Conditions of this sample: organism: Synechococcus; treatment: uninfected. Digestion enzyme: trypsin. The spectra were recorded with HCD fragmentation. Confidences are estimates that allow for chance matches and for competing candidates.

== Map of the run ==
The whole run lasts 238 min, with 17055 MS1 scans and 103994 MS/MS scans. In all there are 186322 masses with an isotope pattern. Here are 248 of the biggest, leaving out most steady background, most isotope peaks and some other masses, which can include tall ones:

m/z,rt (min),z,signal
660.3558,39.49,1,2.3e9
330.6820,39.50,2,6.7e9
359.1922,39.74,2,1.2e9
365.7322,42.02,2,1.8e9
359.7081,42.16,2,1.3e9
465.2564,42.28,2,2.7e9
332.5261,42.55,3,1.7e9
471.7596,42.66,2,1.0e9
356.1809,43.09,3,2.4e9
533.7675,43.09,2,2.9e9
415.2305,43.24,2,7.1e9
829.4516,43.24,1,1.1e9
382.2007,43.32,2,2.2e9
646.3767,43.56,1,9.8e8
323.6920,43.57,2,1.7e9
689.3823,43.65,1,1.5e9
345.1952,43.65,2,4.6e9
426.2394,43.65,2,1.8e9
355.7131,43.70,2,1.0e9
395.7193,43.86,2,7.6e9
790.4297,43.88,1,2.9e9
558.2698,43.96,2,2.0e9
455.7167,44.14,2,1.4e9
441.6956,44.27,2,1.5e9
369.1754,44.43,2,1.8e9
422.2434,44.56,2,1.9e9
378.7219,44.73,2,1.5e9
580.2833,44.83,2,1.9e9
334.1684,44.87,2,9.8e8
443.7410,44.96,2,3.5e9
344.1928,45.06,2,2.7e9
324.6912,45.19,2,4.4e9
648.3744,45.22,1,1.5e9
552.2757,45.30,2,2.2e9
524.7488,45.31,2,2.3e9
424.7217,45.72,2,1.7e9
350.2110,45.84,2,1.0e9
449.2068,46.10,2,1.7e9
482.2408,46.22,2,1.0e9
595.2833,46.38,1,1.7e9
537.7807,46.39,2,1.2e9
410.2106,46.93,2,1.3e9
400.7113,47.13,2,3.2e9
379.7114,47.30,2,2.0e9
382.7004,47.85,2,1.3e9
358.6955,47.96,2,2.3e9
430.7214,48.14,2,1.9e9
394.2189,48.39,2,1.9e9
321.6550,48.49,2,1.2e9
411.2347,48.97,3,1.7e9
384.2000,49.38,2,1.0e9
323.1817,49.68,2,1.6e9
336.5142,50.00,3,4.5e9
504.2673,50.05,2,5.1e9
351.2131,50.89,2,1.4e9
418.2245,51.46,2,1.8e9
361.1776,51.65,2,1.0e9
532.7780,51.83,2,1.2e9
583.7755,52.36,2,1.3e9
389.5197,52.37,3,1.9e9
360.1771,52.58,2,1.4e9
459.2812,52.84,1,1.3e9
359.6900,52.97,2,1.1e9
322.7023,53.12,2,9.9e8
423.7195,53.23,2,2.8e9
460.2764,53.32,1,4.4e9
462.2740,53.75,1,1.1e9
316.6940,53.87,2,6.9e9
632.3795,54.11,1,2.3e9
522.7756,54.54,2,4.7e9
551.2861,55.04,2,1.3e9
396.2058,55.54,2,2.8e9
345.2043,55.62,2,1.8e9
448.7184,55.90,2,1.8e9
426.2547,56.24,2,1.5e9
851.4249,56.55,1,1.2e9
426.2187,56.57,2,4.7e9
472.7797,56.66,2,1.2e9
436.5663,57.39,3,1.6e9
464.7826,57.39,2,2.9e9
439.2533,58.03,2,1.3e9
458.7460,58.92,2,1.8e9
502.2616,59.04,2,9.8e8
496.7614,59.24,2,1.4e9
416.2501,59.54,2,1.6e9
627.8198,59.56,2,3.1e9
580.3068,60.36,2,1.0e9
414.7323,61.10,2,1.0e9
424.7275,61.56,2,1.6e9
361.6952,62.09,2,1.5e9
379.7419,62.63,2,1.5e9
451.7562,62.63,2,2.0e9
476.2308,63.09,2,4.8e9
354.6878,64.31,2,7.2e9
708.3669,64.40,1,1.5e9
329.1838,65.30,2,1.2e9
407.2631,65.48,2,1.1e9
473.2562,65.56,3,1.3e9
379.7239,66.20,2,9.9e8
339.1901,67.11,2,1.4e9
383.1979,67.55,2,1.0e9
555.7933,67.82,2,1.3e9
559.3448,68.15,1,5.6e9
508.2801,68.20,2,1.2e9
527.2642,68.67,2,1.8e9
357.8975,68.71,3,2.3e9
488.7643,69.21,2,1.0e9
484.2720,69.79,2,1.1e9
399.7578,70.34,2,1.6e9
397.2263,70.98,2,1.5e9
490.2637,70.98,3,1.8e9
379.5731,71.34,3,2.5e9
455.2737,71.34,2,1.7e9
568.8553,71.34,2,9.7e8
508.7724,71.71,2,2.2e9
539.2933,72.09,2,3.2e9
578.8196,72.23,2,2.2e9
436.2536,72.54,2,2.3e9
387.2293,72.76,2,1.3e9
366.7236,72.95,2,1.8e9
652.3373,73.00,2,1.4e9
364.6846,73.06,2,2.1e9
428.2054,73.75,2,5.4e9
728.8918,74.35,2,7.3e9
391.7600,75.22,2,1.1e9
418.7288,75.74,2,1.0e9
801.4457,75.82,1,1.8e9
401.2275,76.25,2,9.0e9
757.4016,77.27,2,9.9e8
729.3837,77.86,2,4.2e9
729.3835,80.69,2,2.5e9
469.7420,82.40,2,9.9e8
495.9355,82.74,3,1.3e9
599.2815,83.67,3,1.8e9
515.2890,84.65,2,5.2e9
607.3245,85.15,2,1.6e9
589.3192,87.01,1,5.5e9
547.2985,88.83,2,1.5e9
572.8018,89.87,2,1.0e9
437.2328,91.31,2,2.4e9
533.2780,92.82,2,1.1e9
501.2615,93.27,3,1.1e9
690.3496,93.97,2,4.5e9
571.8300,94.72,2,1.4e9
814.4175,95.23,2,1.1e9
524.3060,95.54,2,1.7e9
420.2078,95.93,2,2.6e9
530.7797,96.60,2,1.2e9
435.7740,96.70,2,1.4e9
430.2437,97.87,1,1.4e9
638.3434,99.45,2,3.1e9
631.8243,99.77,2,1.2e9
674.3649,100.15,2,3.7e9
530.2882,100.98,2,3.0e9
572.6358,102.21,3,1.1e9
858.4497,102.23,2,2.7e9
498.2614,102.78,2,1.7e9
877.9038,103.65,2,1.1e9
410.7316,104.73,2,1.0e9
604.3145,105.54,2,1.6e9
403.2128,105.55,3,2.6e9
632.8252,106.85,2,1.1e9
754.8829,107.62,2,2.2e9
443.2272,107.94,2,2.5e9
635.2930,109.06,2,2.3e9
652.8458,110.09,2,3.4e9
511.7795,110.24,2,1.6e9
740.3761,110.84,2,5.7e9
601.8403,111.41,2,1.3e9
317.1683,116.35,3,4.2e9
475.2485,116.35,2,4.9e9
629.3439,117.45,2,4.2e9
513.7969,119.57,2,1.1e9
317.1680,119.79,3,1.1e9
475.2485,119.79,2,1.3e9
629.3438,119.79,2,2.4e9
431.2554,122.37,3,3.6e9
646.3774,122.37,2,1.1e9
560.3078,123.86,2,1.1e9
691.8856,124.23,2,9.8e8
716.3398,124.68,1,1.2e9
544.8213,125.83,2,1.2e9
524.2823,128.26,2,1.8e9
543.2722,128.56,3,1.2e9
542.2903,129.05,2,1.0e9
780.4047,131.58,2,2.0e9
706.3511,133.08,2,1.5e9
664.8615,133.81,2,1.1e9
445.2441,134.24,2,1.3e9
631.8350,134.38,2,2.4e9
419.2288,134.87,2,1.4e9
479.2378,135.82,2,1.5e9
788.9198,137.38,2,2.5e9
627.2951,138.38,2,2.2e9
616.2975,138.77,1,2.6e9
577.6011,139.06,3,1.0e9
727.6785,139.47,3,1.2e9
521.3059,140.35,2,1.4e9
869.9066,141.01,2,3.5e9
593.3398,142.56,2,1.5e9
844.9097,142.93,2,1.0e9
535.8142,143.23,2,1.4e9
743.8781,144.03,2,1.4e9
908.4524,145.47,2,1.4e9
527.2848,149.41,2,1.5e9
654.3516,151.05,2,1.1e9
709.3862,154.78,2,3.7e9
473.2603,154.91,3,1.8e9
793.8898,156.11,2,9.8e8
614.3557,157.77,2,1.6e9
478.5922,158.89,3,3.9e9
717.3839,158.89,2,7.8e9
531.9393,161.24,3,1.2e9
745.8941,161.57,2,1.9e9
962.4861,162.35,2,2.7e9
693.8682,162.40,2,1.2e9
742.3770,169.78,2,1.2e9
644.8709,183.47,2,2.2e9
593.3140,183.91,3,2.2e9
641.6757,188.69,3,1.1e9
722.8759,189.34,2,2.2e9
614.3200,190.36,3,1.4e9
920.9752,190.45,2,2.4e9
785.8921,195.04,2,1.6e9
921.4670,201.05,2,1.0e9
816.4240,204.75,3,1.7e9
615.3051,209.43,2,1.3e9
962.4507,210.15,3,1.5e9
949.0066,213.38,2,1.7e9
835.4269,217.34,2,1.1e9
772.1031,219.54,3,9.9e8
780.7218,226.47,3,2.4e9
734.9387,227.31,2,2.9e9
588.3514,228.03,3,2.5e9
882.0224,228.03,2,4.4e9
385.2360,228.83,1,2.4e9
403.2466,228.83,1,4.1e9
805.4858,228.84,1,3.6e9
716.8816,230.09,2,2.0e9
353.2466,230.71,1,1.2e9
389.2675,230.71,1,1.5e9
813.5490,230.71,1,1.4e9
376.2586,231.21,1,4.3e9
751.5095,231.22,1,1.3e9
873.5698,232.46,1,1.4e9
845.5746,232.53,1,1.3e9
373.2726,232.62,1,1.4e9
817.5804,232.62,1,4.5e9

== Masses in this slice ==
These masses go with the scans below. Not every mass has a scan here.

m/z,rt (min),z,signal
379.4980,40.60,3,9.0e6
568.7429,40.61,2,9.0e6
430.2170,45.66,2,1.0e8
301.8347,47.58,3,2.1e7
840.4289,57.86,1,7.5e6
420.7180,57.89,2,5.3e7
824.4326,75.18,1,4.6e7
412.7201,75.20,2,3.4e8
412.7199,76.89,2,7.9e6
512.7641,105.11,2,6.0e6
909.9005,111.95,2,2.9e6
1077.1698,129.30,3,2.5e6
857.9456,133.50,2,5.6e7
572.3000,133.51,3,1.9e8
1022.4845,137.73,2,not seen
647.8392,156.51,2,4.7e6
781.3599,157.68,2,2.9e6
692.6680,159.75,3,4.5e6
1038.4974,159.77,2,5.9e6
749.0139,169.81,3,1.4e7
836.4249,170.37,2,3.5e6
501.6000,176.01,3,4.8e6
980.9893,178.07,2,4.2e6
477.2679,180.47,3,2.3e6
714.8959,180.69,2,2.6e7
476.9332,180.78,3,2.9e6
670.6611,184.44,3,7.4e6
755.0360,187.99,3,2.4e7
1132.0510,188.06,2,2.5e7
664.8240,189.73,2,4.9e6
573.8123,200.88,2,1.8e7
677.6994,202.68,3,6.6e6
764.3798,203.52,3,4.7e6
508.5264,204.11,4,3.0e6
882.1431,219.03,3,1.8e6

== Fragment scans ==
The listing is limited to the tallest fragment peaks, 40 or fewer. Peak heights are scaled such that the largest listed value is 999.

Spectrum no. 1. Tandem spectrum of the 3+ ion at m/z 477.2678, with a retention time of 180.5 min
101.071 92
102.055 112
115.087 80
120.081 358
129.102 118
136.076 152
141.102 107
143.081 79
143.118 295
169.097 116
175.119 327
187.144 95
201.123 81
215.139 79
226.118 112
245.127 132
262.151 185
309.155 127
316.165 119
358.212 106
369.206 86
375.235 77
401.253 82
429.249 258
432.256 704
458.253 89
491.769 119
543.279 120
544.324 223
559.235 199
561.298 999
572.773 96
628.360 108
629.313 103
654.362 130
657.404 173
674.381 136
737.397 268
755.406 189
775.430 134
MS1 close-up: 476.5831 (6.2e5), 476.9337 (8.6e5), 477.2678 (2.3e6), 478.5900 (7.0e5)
Annotated peaks: 101.071 imm. Q, 102.055 imm. E, 120.081 imm. F, 141.102 a2, 169.097 b2, 175.119 y1, 187.144 internal TL-CO, 201.123 internal LS, 215.139 internal TL, 226.118 internal PQ, 245.127 y2-NH3, 262.151 y2, 316.165 b3, 358.212 y3-NH3, 375.235 y3, 401.253 a4, 429.249 b4, 432.256 y4, 491.769 y9-H2O++, 561.298 y5, 654.362 b6, 674.381 y6, 737.397 b7-H2O, 755.406 b7, 775.430 y7
Putative peptide: APFLPQTLEGLSR picked at isotope +1
Confidence: 99%

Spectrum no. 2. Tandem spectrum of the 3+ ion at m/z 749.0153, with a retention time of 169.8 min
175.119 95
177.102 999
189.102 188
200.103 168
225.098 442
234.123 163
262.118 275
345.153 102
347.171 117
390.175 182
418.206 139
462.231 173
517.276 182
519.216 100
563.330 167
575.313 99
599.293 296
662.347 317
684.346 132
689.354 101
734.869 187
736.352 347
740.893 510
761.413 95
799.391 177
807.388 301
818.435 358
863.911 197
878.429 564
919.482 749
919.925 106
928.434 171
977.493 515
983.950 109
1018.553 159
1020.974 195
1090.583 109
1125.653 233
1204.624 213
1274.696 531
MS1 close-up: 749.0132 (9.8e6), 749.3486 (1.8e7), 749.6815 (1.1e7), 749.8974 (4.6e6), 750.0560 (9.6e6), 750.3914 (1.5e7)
Annotated peaks: 175.119 y1, 177.102 a1, 234.123 a2, 262.118 b2, 390.175 b3, 519.216 b4, 599.293 y5, 684.346 y12++, 734.869 y13++, 736.352 y6, 799.391 y14++, 807.388 y7, 863.911 y15++, 878.429 y8, 919.925 y16-NH3++, 928.434 y16++, 977.493 y9, 983.950 y17-NH3++, 1020.974 y18++, 1090.583 y10, 1204.624 y11
Putative peptide: [Carbamidomethyl]-FGQEEETYNIVAAHGYFGR
Confidence: 85%
Not ruled out: none of these, probability 15%

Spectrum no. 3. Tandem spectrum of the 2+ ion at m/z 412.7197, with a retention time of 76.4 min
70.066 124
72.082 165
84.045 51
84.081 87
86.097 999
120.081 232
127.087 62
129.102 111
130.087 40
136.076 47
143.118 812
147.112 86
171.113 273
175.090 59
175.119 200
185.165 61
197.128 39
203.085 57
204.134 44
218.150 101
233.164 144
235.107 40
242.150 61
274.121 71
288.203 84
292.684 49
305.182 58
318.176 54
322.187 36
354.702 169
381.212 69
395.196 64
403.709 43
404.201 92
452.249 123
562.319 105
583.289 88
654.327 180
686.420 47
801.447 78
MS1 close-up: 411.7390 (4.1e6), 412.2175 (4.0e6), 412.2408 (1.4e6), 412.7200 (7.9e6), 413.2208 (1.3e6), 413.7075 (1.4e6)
Annotated peaks: 84.081 imm. K-NH3, 86.097 imm. L/I, 129.102 y1-H2O, 130.087 y1-NH3, 136.076 imm. Y, 143.118 a2, 147.112 y1, 171.113 b2, 175.090 internal AM-CO, 203.085 internal AM, 218.150 y2, 235.107 internal AY, 242.150 b3, 274.121 internal AMA, 381.212 y3, 452.249 y4, 583.289 y5, 654.327 y6
Putative peptide: GLAMAYAK
Confidence: 99%

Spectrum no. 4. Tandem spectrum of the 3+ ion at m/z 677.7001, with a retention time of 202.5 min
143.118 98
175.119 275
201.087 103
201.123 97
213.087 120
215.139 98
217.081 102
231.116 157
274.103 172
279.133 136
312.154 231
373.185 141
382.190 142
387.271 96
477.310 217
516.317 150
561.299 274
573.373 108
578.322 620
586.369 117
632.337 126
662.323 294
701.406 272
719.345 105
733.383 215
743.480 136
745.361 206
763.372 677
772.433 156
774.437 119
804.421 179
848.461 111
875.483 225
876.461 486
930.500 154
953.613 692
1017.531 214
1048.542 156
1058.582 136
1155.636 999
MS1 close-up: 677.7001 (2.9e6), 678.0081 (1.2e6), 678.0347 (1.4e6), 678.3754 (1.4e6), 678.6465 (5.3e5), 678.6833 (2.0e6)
Annotated peaks: 175.119 y1, 213.087 internal PD, 215.139 internal TL, 373.185 b6-H2O++, 382.190 b6++, 387.271 y3, 516.317 y4, 578.322 y9++, 662.323 b5, 745.361 b6-H2O, 763.372 b6, 848.461 a7, 876.461 b7, 1058.582 y8, 1155.636 y9
Putative peptide: RYDLNTLPDELK[Carbamidomethyl]ELVR
Confidence: 20%
Not ruled out: RYDLNTLPDE[Carbamidomethyl]LKELVR, probability 10%; RYDLNTLPD[Carbamidomethyl]ELKELVR, probability 10%; none of these, probability 60%

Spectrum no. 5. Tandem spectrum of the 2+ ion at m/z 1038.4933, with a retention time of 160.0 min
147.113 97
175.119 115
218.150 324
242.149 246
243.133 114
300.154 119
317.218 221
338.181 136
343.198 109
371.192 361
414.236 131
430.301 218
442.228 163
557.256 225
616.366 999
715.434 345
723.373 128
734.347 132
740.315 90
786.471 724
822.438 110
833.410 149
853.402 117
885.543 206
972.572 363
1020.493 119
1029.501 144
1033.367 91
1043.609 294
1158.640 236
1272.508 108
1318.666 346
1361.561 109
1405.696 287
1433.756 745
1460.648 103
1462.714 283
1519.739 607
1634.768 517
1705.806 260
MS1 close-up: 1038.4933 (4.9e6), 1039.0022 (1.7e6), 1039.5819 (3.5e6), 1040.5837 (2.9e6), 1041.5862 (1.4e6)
Annotated peaks: 147.113 y1, 218.150 y2, 242.149 b3, 243.133 internal LE, 300.154 internal GLE, 317.218 y3, 343.198 a4, 371.192 b4, 414.236 a5, 430.301 y4, 442.228 b5, 557.256 b6, 616.366 y6, 715.434 y7, 740.315 b9-H2O, 786.471 y8, 853.402 y18++, 885.543 y9, 972.572 y10, 1029.501 precursor-H2O++, 1043.609 y11, 1158.640 y12, 1272.508 b14-H2O, 1318.666 y13, 1361.561 b15, 1405.696 y14, 1462.714 y15, 1519.739 y16, 1634.768 y17, 1705.806 y18
Putative peptide: AGLEAN[Deamidated]GGSC[Carbamidomethyl]DASVAVGELVAK
Confidence: 90%

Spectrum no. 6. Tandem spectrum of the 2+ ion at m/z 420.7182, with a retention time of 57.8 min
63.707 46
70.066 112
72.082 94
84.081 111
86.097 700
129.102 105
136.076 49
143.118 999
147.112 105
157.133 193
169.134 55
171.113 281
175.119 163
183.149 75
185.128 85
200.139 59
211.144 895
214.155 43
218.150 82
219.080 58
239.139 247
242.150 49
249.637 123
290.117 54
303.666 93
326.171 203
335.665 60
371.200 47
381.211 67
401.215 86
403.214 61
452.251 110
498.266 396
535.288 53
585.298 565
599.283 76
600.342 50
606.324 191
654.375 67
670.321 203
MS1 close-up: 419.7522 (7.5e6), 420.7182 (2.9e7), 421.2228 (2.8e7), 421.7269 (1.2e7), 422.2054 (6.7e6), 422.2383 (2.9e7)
Relative to scan 3, the neutral mass is about 16.00 Da heavier. Recurring here: that scan's b2, b3, y1, y2, y3 and y4. Moved by the same mass: that scan's y5 to 599.283, y6 to 670.321.
Annotated peaks: 84.081 imm. K-NH3, 86.097 imm. L/I, 129.102 y1-H2O, 136.076 imm. Y, 143.118 a2, 147.112 y1, 171.113 b2, 200.139 y2-H2O, 214.155 a3, 218.150 y2, 242.150 b3, 290.117 internal AM[Oxidation]A, 303.666 y6-CH4SO++, 335.665 y6++, 381.211 y3, 452.251 y4, 535.288 y5-CH4SO, 599.283 y5, 606.324 y6-CH4SO, 670.321 y6
Putative peptide: GLAM[Oxidation]AYAK
Confidence: 99%

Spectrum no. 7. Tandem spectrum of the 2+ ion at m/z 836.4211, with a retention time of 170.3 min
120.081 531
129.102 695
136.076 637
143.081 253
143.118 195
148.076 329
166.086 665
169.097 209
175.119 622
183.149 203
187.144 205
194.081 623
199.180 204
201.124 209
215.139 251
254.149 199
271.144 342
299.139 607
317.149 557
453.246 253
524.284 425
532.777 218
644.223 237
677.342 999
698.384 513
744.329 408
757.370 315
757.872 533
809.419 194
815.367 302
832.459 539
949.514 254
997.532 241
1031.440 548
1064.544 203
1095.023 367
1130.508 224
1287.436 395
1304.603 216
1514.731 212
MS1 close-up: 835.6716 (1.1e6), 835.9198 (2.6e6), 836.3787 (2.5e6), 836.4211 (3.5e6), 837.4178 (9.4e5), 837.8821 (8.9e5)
Annotated peaks: no ion series assigned
Putative peptide: none found

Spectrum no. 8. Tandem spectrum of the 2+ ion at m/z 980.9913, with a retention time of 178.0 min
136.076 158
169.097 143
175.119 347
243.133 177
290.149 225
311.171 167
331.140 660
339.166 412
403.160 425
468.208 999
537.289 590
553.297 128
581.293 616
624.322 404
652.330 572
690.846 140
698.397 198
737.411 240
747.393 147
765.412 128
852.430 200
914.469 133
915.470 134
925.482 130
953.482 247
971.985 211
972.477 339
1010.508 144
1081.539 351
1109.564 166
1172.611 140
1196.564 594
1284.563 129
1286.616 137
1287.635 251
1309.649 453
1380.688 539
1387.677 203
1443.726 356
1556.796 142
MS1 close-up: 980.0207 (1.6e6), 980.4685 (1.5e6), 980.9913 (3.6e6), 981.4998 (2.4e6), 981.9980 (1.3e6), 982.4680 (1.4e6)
Annotated peaks: 175.119 y1, 243.133 internal LE, 311.171 a3, 339.166 b3, 468.208 b4, 537.289 y4, 553.297 a5, 581.293 b5, 624.322 y5, 652.330 b6, 690.846 y12++, 737.411 y6, 747.393 y13++, 765.412 b7, 852.430 y7, 925.482 y16++, 953.482 y8, 971.985 precursor-H2O++, 972.477 precursor-NH3++, 1081.539 y9, 1196.564 y10, 1309.649 y11, 1380.688 y12
Putative peptide: [Gln->pyro-Glu]-QNLEIALDQTDLSPQHR
Confidence: 99%

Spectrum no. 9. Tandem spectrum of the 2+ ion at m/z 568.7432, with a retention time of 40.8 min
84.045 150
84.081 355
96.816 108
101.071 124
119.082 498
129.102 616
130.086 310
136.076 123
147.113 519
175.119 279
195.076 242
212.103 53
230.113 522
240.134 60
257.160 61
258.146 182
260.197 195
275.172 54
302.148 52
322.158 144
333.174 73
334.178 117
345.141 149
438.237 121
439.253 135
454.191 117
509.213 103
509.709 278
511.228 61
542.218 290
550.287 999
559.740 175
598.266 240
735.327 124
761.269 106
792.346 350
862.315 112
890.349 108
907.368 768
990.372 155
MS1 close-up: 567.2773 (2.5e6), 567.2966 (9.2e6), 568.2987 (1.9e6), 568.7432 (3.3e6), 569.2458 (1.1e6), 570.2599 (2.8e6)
Annotated peaks: 84.045 imm. Q-NH3, 84.081 imm. K-NH3, 101.071 imm. Q, 129.102 y1-H2O, 130.086 y1-NH3, 136.076 imm. Y, 147.113 y1, 212.103 b2-H2O, 230.113 b2, 257.160 y2-H2O, 258.146 y2-NH3, 275.172 y2, 345.141 b3, 438.237 y3, 454.191 y7++, 509.213 y8-H2O++, 509.709 y8-NH3++, 559.740 precursor-H2O++, 598.266 y4, 735.327 y5, 792.346 y6, 862.315 b7, 890.349 y7-NH3, 907.368 y7, 990.372 b8
Putative peptide: TQDGHC[Carbamidomethyl]YQK
Confidence: 99%

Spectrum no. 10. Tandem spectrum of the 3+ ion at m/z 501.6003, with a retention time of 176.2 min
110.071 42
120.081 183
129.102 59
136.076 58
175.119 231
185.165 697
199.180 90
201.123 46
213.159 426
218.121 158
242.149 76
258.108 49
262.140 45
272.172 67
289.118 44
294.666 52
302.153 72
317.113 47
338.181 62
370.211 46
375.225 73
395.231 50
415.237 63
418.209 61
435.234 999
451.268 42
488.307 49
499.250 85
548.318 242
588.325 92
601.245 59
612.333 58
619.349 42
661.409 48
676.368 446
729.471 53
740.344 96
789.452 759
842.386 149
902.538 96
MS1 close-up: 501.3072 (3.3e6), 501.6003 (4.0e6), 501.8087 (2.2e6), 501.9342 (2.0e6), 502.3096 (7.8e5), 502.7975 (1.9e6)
Annotated peaks: 136.076 imm. Y, 175.119 y1, 218.121 y3++, 242.149 b2, 338.181 y2, 370.211 b3, 418.209 y3-NH3, 435.234 y3, 499.250 b4, 548.318 y4, 612.333 b5, 661.409 y5, 842.386 b7
Putative peptide: LQQELDDLLPYR
Confidence: 99%
Probably co-isolated: VLIGMLLDK (2+, m/z 501.31): 213.159 b2, 262.140 y2, 375.225 y3, 488.307 y4, 619.349 y5, 676.368 y6, 789.452 y7, 902.538 y8

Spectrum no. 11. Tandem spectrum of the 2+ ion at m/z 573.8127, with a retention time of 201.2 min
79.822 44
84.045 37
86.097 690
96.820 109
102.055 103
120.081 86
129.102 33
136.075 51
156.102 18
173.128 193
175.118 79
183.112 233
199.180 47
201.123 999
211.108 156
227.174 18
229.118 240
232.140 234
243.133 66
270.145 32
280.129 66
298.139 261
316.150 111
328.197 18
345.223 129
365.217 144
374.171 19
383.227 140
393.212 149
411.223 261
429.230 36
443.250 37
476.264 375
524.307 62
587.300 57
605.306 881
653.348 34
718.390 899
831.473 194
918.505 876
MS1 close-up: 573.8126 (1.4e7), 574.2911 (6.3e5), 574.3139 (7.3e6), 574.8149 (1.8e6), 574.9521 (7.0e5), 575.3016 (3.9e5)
Annotated peaks: 84.045 imm. E-H2O, 86.097 imm. L/I, 102.055 a1, 175.118 y1, 199.180 internal LL-CO, 201.123 a2, 211.108 b2-H2O, 227.174 internal LL, 229.118 b2, 232.140 y2, 243.133 internal LE, 298.139 b3-H2O, 316.150 b3, 328.197 y3-NH3, 345.223 y3, 374.171 internal LEM, 411.223 b4-H2O, 429.230 b4, 443.250 internal SLLE, 476.264 y4, 524.307 b5-H2O, 587.300 y5-H2O, 605.306 y5, 653.348 b6-H2O, 718.390 y6, 831.473 y7, 918.505 y8
Putative peptide: EVSLLEMIGR
Confidence: 99%

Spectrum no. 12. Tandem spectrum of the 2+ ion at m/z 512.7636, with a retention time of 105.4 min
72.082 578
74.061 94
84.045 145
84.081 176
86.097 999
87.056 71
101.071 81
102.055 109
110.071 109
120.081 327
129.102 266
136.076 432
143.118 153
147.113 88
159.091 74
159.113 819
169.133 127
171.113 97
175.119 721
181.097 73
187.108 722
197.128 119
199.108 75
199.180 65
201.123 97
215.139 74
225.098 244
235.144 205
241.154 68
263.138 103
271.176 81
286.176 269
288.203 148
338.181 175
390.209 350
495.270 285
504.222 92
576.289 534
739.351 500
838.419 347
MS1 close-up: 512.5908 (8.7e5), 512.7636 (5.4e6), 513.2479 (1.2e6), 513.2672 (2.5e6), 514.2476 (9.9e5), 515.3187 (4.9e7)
Annotated peaks: 72.082 imm. V, 74.061 imm. T, 136.076 imm. Y, 159.091 imm. W, 159.113 a2, 175.119 y1, 187.108 b2, 235.144 internal VY-CO, 263.138 internal VY, 286.176 b3, 390.209 y4, 576.289 y5, 739.351 y6, 838.419 y7
Putative peptide: SVVYWGTGR
Confidence: 99%

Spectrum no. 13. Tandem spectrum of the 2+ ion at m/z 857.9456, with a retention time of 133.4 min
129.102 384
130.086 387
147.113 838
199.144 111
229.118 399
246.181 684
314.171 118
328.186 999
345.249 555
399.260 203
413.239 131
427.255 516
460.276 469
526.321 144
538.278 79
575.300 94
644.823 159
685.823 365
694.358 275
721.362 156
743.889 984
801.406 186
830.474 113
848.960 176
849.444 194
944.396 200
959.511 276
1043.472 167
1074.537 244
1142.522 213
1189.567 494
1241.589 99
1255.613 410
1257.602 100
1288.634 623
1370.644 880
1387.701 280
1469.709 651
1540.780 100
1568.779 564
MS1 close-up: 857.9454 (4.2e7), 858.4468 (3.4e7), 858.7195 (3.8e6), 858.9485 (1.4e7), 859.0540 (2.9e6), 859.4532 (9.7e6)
Annotated peaks: 129.102 y1-H2O, 130.086 y1-NH3, 147.113 y1, 199.144 internal VV, 229.118 b2, 246.181 y2, 314.171 internal DVV, 328.186 b3, 345.249 y3, 399.260 a4, 413.239 internal DVVV, 427.255 b4, 460.276 y4, 526.321 b5, 575.300 y5, 644.823 y11++, 685.823 b12++, 694.358 y12++, 743.889 y13++, 801.406 y14++, 830.474 y7, 959.511 y8, 1074.537 y9, 1189.567 y10, 1255.613 b11, 1288.634 y11, 1370.644 b12, 1387.701 y12, 1469.709 b13, 1540.780 a14, 1568.779 b14
Putative peptide: IDVVVDDERVDDVVK
Confidence: 99%

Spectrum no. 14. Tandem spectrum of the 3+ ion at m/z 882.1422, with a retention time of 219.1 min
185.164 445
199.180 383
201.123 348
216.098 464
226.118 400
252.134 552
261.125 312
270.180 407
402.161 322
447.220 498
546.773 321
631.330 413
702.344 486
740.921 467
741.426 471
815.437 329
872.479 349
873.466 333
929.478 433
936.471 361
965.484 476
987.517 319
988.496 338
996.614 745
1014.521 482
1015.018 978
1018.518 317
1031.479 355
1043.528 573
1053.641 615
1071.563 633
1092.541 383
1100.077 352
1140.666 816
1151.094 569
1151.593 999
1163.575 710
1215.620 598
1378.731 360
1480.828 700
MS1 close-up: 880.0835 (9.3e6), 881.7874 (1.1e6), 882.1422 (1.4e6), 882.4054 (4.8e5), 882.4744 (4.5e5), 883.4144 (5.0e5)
Annotated peaks: 216.098 internal ASG, 261.125 b2, 702.344 b6, 740.921 y15++, 741.426 y15++ M+1, 815.437 b7, 929.478 b8, 996.614 y9, 1053.641 y10, 1092.541 b9, 1140.666 y11, 1163.575 b10, 1480.828 y15
Putative peptide: M[Oxidation]LELQALNYAPATASGPLLQDVALK picked at isotope +1
Confidence: 90%

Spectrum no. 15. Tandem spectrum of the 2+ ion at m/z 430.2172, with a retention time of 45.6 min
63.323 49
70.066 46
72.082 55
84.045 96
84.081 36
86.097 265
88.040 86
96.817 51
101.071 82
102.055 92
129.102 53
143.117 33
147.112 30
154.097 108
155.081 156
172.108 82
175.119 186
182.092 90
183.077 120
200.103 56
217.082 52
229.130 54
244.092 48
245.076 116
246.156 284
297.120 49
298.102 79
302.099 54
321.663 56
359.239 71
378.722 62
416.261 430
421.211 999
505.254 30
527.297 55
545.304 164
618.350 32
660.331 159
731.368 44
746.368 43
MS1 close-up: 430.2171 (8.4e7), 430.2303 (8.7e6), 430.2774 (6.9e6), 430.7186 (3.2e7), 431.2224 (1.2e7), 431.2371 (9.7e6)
Annotated peaks: 84.045 imm. E-H2O, 86.097 imm. L/I, 88.040 imm. D, 101.071 a1, 102.055 imm. E, 172.108 a2, 175.119 y1, 182.092 b2-H2O, 183.077 b2-NH3, 200.103 b2, 217.082 internal DE-CO, 229.130 y2-NH3, 245.076 internal DE, 246.156 y2, 297.120 b3-H2O, 298.102 b3-NH3, 302.099 internal DEG, 321.663 y6-H2O++, 359.239 y3, 416.261 y4, 421.211 precursor-H2O++, 527.297 y5-H2O, 545.304 y5, 660.331 y6, 731.368 y7
Putative peptide: QADEGIAR
Confidence: 99%

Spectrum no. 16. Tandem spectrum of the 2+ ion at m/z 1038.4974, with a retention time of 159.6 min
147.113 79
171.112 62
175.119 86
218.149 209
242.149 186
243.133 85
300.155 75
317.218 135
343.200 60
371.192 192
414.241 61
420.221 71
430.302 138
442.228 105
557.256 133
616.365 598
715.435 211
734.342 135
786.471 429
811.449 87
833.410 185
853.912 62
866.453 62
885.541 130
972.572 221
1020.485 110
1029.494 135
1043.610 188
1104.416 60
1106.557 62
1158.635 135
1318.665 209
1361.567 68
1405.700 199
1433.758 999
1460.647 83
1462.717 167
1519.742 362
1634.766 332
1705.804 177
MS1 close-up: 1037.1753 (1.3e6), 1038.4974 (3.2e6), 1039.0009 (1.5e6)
The same precursor as scan 5 and at about the same time. Shared peaks include that scan's y11, y12, y13, y14, y15, y16, y17 and y18.
Annotated peaks: 147.113 y1, 171.112 internal GL, 218.149 y2, 242.149 b3, 243.133 internal LE, 300.155 internal GLE, 317.218 y3, 343.200 a4, 371.192 b4, 430.302 y4, 442.228 b5, 557.256 b6, 616.365 y6, 715.435 y7, 786.471 y8, 885.541 y9, 972.572 y10, 1029.494 precursor-H2O++, 1043.610 y11, 1104.416 b12, 1158.635 y12, 1318.665 y13, 1361.567 b15, 1405.700 y14, 1462.717 y15, 1519.742 y16, 1634.766 y17, 1705.804 y18
Putative peptide: AGLEAN[Deamidated]GGSC[Carbamidomethyl]DASVAVGELVAK
Confidence: 99%

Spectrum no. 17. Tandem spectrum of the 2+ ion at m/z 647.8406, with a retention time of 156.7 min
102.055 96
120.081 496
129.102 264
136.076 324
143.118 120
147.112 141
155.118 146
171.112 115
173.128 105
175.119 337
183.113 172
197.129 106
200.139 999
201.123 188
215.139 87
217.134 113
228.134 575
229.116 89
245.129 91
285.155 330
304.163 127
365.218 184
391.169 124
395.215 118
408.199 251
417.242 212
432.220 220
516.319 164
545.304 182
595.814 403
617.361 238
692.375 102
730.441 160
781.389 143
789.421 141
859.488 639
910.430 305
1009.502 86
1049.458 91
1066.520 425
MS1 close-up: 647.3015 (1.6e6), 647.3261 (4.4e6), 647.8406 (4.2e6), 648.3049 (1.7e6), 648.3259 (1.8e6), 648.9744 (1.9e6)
Annotated peaks: no ion series assigned
Putative peptide: no confident match

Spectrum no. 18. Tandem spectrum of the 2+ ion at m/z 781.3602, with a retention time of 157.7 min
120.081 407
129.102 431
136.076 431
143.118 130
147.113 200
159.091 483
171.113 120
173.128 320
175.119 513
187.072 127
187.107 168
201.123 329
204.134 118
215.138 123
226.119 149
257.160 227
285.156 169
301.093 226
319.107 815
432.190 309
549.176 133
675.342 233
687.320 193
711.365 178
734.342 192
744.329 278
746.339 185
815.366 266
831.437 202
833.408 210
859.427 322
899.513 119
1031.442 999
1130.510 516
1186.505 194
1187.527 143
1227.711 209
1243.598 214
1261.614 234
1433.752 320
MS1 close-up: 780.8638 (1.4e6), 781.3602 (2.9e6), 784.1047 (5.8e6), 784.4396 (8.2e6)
Annotated peaks: 120.081 imm. F, 136.076 imm. Y, 175.119 y1, 187.107 internal VS, 301.093 b3-H2O, 319.107 b3, 432.190 b4, 744.329 y6, 815.366 y7, 1031.442 y9, 1130.510 y10, 1243.598 y11
Putative peptide: C[Carbamidomethyl]SALVSEAGSYFDR
Confidence: 90%

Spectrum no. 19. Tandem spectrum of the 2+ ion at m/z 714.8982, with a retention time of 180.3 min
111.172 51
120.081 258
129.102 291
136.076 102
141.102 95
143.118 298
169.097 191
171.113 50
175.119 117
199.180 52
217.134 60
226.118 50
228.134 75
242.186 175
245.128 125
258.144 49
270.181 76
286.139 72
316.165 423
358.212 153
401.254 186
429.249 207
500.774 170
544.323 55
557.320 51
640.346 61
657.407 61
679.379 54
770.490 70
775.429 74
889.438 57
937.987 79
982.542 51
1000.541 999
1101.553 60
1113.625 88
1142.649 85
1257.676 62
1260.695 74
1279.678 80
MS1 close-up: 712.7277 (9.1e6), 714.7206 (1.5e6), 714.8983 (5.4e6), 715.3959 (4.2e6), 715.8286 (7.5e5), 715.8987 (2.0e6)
Annotated peaks: 120.081 imm. F, 141.102 a2, 143.118 internal GL-CO, 169.097 b2, 171.113 internal GL, 175.119 y1, 217.134 internal PF-CO, 226.118 internal PQ, 245.128 internal PF, 258.144 internal GLS, 316.165 b3, 358.212 y3-NH3, 401.254 a4, 429.249 b4, 500.774 y9++, 557.320 y10++, 679.379 y12++, 775.429 y7, 1000.541 y9, 1113.625 y10, 1260.695 y11
Putative peptide: APFLPQTLEGLSR
Confidence: 99%

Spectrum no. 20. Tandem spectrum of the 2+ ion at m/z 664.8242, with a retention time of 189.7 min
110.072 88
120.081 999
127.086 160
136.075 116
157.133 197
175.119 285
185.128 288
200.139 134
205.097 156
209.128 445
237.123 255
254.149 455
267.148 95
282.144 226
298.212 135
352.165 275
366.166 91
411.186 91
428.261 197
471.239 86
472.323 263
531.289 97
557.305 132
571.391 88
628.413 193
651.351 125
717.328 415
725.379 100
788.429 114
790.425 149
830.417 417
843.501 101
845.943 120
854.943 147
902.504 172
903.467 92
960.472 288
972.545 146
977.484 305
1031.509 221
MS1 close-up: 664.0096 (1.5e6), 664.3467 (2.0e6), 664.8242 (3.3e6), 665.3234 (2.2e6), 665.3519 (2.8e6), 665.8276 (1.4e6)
Annotated peaks: 120.081 imm. F, 175.119 y1, 205.097 b2, 254.149 internal GPV, 352.165 b3, 428.261 y4, 557.305 y5, 717.328 y6, 830.417 y7, 977.484 y8
Putative peptide: FGFFLC[Carbamidomethyl]EGPVR
Confidence: 99%

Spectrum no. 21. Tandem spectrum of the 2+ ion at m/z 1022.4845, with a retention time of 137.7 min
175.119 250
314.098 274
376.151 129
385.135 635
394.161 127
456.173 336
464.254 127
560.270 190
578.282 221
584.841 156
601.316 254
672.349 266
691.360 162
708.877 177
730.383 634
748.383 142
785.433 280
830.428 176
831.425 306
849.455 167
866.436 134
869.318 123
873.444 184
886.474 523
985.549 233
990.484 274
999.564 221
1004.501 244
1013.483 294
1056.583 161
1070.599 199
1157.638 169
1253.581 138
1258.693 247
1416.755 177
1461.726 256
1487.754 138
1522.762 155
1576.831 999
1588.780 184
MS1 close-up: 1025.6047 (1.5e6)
Annotated peaks: no ion series assigned
Putative peptide: no confident match

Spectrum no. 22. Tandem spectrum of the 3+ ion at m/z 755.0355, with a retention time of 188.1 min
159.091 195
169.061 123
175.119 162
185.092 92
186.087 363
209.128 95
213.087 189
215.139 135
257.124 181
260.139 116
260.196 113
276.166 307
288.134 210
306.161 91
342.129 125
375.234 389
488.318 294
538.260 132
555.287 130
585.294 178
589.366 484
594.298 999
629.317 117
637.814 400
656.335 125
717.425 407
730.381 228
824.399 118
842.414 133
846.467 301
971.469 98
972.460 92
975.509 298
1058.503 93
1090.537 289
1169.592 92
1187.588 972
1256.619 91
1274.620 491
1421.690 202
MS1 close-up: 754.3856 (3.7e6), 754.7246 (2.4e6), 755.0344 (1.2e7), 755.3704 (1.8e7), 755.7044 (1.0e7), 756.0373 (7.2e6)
Annotated peaks: 159.091 imm. W, 169.061 b2-NH3, 175.119 y1, 185.092 internal SP, 186.087 b2, 213.087 internal PD, 215.139 internal LT, 257.124 b3, 260.139 internal TW-CO, 276.166 y2, 288.134 internal TW, 342.129 internal PDE, 375.234 y3, 488.318 y4, 538.260 b6-NH3, 555.287 b6, 585.294 y10-H2O++, 589.366 y5, 594.298 y10++, 637.814 y11++, 656.335 b7, 717.425 y6, 824.399 b8-H2O, 842.414 b8, 846.467 y7, 971.469 b9-H2O, 972.460 b9-NH3, 975.509 y8, 1058.503 b10-H2O, 1090.537 y9, 1187.588 y10, 1256.619 y11-H2O, 1274.620 y11, 1421.690 y12
Putative peptide: GQAQGLTWFSPDEEQTLVTR
Confidence: 99%

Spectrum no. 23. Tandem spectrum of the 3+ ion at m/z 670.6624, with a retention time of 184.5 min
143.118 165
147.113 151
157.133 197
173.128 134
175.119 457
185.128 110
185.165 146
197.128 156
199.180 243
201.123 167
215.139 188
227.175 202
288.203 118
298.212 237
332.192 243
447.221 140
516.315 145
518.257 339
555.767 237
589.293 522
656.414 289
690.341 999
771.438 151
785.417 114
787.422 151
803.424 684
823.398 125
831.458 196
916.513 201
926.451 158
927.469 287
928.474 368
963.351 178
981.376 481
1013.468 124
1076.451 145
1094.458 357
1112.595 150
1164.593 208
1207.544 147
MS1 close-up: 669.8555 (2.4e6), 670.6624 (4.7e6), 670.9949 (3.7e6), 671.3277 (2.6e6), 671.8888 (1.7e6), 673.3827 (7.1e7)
Annotated peaks: 147.113 y1, 197.128 internal LT-H2O, 199.180 internal LL-CO, 215.139 internal LT, 227.175 internal LL, 332.192 y3, 447.221 y4, 518.257 y5, 589.293 y6, 690.341 y7, 785.417 y8-H2O, 803.424 y8, 916.513 y9, 926.451 y18++, 981.376 b10, 1076.451 b11-H2O, 1094.458 b11, 1207.544 b12
Putative peptide: TGYTGEDGAELLLTAADGQK
Confidence: 99%

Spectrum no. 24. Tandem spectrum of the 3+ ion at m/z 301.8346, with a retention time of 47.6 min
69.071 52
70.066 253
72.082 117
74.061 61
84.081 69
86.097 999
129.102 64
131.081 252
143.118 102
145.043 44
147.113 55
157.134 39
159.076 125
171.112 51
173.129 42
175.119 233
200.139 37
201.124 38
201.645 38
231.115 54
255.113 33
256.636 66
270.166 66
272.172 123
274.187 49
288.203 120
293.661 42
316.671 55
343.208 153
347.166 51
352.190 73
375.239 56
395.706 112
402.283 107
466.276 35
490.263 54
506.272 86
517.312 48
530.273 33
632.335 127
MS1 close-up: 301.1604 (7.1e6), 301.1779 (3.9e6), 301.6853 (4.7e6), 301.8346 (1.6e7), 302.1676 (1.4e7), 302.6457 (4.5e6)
Annotated peaks: 72.082 imm. V, 74.061 y1++, 84.081 imm. K-NH3, 86.097 imm. L/I, 129.102 y1-H2O, 131.081 internal SA-CO, 147.113 y1, 159.076 internal SA, 173.129 a2, 201.124 b2, 201.645 y3++, 316.671 y5++, 352.190 y6++, 395.706 y7++, 402.283 y3, 517.312 y4, 632.335 y5
Putative peptide: ISADDVRK
Confidence: 99%

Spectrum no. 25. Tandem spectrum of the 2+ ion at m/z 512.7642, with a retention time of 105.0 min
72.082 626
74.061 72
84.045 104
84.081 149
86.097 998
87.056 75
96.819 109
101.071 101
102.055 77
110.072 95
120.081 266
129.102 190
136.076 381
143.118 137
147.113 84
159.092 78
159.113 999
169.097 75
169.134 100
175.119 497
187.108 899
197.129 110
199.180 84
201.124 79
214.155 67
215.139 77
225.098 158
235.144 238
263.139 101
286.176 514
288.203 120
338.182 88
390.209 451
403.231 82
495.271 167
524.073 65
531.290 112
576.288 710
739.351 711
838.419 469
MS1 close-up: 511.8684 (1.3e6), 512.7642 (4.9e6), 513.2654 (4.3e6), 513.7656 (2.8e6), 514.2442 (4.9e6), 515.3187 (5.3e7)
Same precursor as scan 12 and at about the same time. The peaks in common include that scan's b2, b3, y1, y4, y5, y6 and y7.
Annotated peaks: 72.082 imm. V, 74.061 imm. T, 136.076 imm. Y, 159.092 imm. W, 159.113 a2, 169.097 b2-H2O, 175.119 y1, 187.108 b2, 235.144 internal VY-CO, 263.139 internal VY, 286.176 b3, 390.209 y4, 576.288 y5, 739.351 y6, 838.419 y7
Putative peptide: SVVYWGTGR
Confidence: 99%

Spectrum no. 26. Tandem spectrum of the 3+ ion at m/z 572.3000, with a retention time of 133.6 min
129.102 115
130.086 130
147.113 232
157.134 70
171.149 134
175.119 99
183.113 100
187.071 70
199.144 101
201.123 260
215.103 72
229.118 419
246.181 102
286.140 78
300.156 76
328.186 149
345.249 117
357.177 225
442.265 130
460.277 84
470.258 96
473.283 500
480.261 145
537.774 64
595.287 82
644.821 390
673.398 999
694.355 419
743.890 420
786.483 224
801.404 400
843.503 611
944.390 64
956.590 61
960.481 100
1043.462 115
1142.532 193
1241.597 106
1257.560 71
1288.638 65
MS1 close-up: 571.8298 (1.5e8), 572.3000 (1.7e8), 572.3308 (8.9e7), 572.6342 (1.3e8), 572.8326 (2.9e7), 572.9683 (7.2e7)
Same neutral mass as scan 13, in a different charge state and at about the same time. Recurring here: scan 13's y2, y3, y4, y11, y11++, y12++, y13++ and y14++.
Annotated peaks: 129.102 y1-H2O, 130.086 y1-NH3, 147.113 y1, 171.149 internal VV-CO, 199.144 internal VV, 201.123 a2, 215.103 internal DV, 229.118 b2, 246.181 y2, 328.186 b3, 345.249 y3, 442.265 y4-H2O, 460.277 y4, 480.261 y8++, 537.774 y9++, 595.287 y10++, 644.821 y11++, 694.355 y12++, 743.890 y13++, 801.404 y14++, 1288.638 y11
Putative peptide: IDVVVDDERVDDVVK
Confidence: 99%
Probably co-isolated: ADLGLTVGQIR (2+, m/z 571.83): 175.119 y1, 187.071 b2, 300.156 b3, 357.177 b4, 470.258 b5, 473.283 y4, 673.398 y6, 786.483 y7, 843.503 y8, 956.590 y9

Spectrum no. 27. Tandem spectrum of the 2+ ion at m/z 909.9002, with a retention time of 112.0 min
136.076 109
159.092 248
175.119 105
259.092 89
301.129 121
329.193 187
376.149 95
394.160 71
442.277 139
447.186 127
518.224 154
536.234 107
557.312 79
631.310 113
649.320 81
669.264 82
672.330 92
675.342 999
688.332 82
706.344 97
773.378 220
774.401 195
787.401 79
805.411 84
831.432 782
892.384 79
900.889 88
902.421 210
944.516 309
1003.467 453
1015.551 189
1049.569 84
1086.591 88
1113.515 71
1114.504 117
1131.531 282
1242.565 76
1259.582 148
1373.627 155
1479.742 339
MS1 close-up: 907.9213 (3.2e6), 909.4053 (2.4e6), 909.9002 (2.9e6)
Annotated peaks: 159.092 imm. W, 175.119 y1, 259.092 b2, 329.193 y3, 442.277 y4, 669.264 b5-H2O, 672.330 y6, 773.378 y7, 900.889 precursor-NH3++, 902.421 y8, 1003.467 y9, 1113.515 y10-H2O, 1114.504 y10-NH3, 1131.531 y10, 1242.565 y11-NH3, 1259.582 y11, 1373.627 y12
Putative peptide: EEWNQQTETDDLGPR picked at isotope +1
Confidence: 99%

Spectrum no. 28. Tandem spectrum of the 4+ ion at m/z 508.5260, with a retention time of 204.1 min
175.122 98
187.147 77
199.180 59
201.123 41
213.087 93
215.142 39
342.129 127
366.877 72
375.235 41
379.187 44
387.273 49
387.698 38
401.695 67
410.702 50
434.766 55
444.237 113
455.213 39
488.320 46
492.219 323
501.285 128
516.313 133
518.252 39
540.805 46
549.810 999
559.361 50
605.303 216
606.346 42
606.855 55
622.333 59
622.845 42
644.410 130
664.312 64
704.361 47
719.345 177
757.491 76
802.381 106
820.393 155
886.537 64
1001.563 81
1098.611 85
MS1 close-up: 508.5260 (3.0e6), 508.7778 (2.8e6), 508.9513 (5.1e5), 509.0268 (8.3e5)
Annotated peaks: 175.122 y1, 213.087 internal PD, 342.129 internal PDE, 366.877 y9+++, 387.273 y3, 401.695 b6-H2O++, 410.702 b6++, 434.766 y7-H2O++, 455.213 internal LPDE, 492.219 b3, 501.285 y8++, 516.313 y4, 540.805 y9-H2O++, 549.810 y9++, 605.303 b4, 606.346 y10++, 644.410 y5, 719.345 b5, 757.491 y6, 802.381 b6-H2O, 820.393 b6, 886.537 y7, 1001.563 y8, 1098.611 y9
Putative peptide: [Carbamidomethyl]-RYDLNTLPDELKELVR
Confidence: 60%
Not ruled out: RYD[Carbamidomethyl]LNTLPDELKELVR, probability 10%; none of these, probability 30%

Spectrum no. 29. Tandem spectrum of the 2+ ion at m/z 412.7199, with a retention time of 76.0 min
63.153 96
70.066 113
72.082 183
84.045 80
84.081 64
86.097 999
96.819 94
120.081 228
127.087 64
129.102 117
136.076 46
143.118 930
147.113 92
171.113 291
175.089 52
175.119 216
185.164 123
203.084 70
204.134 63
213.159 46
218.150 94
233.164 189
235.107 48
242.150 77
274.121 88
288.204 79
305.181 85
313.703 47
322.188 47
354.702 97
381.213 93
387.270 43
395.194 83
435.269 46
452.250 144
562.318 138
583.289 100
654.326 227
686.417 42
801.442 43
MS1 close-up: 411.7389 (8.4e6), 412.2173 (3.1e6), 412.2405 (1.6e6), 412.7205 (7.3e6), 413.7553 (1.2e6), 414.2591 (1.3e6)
The same precursor as scan 3 and at about the same time. Shared peaks include scan 3's b2, b3, y1, y2, y3, y4, y5 and y6.
Annotated peaks: 84.081 imm. K-NH3, 86.097 imm. L/I, 129.102 y1-H2O, 136.076 imm. Y, 143.118 a2, 147.113 y1, 171.113 b2, 175.089 internal AM-CO, 203.084 internal AM, 218.150 y2, 235.107 internal AY, 242.150 b3, 274.121 internal AMA, 381.213 y3, 452.250 y4, 583.289 y5, 654.326 y6
Putative peptide: GLAMAYAK
Confidence: 99%

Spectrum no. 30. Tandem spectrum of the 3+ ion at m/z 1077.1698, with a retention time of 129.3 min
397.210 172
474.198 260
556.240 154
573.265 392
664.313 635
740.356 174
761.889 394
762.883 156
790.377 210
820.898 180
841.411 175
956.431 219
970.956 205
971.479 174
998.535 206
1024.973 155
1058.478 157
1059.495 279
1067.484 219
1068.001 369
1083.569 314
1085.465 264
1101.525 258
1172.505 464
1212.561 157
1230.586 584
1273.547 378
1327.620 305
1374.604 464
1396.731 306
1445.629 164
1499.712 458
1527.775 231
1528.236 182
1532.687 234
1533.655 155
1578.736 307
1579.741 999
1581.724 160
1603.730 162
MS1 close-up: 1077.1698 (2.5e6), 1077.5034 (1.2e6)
Annotated peaks: 397.210 internal PAVE, 664.313 b13++, 740.356 y6, 841.411 y7, 956.431 y8, 1067.484 y9-H2O, 1085.465 y9, 1172.505 y10, 1212.561 b12-H2O, 1230.586 b12, 1273.547 y11, 1327.620 b13, 1374.604 y12, 1445.629 y13, 1532.687 y14, 1603.730 y15
Putative peptide: TTEVKDPATDATPAVEASATTSEDTTSFTER
Confidence: 90%

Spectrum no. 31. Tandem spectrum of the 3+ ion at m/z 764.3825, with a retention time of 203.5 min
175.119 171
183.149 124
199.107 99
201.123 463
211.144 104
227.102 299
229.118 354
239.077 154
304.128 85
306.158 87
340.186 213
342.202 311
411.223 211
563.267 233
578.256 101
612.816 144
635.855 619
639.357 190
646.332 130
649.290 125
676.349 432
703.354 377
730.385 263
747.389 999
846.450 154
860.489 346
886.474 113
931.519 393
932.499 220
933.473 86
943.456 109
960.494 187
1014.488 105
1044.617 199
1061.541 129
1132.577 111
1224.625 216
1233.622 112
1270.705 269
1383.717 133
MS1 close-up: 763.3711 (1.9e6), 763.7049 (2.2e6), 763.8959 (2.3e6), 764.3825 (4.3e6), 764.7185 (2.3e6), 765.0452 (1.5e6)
Annotated peaks: 175.119 y1, 201.123 a2, 229.118 b2, 306.158 y2, 342.202 b3, 676.349 y5, 747.389 y6, 846.450 y7, 960.494 y8, 1061.541 y9, 1132.577 y10, 1233.622 y11
Putative peptide: DILLENC[Carbamidomethyl]SLTATNVALQEMR
Confidence: 99%

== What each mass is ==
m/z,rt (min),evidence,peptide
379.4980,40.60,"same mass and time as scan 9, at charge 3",TQDGHC[Carbamidomethyl]YQK
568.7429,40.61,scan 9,TQDGHC[Carbamidomethyl]YQK
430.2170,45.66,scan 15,QADEGIAR
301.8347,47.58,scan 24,ISADDVRK
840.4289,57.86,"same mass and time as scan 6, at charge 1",GLAM[Oxidation]AYAK
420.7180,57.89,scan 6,GLAM[Oxidation]AYAK
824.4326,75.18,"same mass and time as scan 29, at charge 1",GLAMAYAK
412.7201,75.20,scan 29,GLAMAYAK
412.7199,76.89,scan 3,GLAMAYAK
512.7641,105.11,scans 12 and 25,SVVYWGTGR
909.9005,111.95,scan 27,EEWNQQTETDDLGPR picked at isotope +1
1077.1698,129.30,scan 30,TTEVKDPATDATPAVEASATTSEDTTSFTER
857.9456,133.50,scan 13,IDVVVDDERVDDVVK
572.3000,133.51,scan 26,IDVVVDDERVDDVVK
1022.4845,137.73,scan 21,unassigned
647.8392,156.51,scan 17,unassigned
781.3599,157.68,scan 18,C[Carbamidomethyl]SALVSEAGSYFDR
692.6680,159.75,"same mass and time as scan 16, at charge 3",AGLEAN[Deamidated]GGSC[Carbamidomethyl]DASVAVGELVAK
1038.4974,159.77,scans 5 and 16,AGLEAN[Deamidated]GGSC[Carbamidomethyl]DASVAVGELVAK
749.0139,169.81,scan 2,[Carbamidomethyl]-FGQEEETYNIVAAHGYFGR
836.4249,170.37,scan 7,unassigned
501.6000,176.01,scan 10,LQQELDDLLPYR
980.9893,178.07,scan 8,[Gln->pyro-Glu]-QNLEIALDQTDLSPQHR
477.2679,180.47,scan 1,APFLPQTLEGLSR picked at isotope +1
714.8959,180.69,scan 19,APFLPQTLEGLSR
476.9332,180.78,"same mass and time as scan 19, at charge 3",APFLPQTLEGLSR
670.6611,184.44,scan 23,TGYTGEDGAELLLTAADGQK
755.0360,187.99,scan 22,GQAQGLTWFSPDEEQTLVTR
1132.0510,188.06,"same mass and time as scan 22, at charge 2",GQAQGLTWFSPDEEQTLVTR
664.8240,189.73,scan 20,FGFFLC[Carbamidomethyl]EGPVR
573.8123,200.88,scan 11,EVSLLEMIGR
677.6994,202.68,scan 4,RYDLNTLPDELK[Carbamidomethyl]ELVR (only a guess)
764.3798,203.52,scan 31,DILLENC[Carbamidomethyl]SLTATNVALQEMR
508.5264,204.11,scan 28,[Carbamidomethyl]-RYDLNTLPDELKELVR (uncertain)
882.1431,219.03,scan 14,M[Oxidation]LELQALNYAPATASGPLLQDVALK picked at isotope +1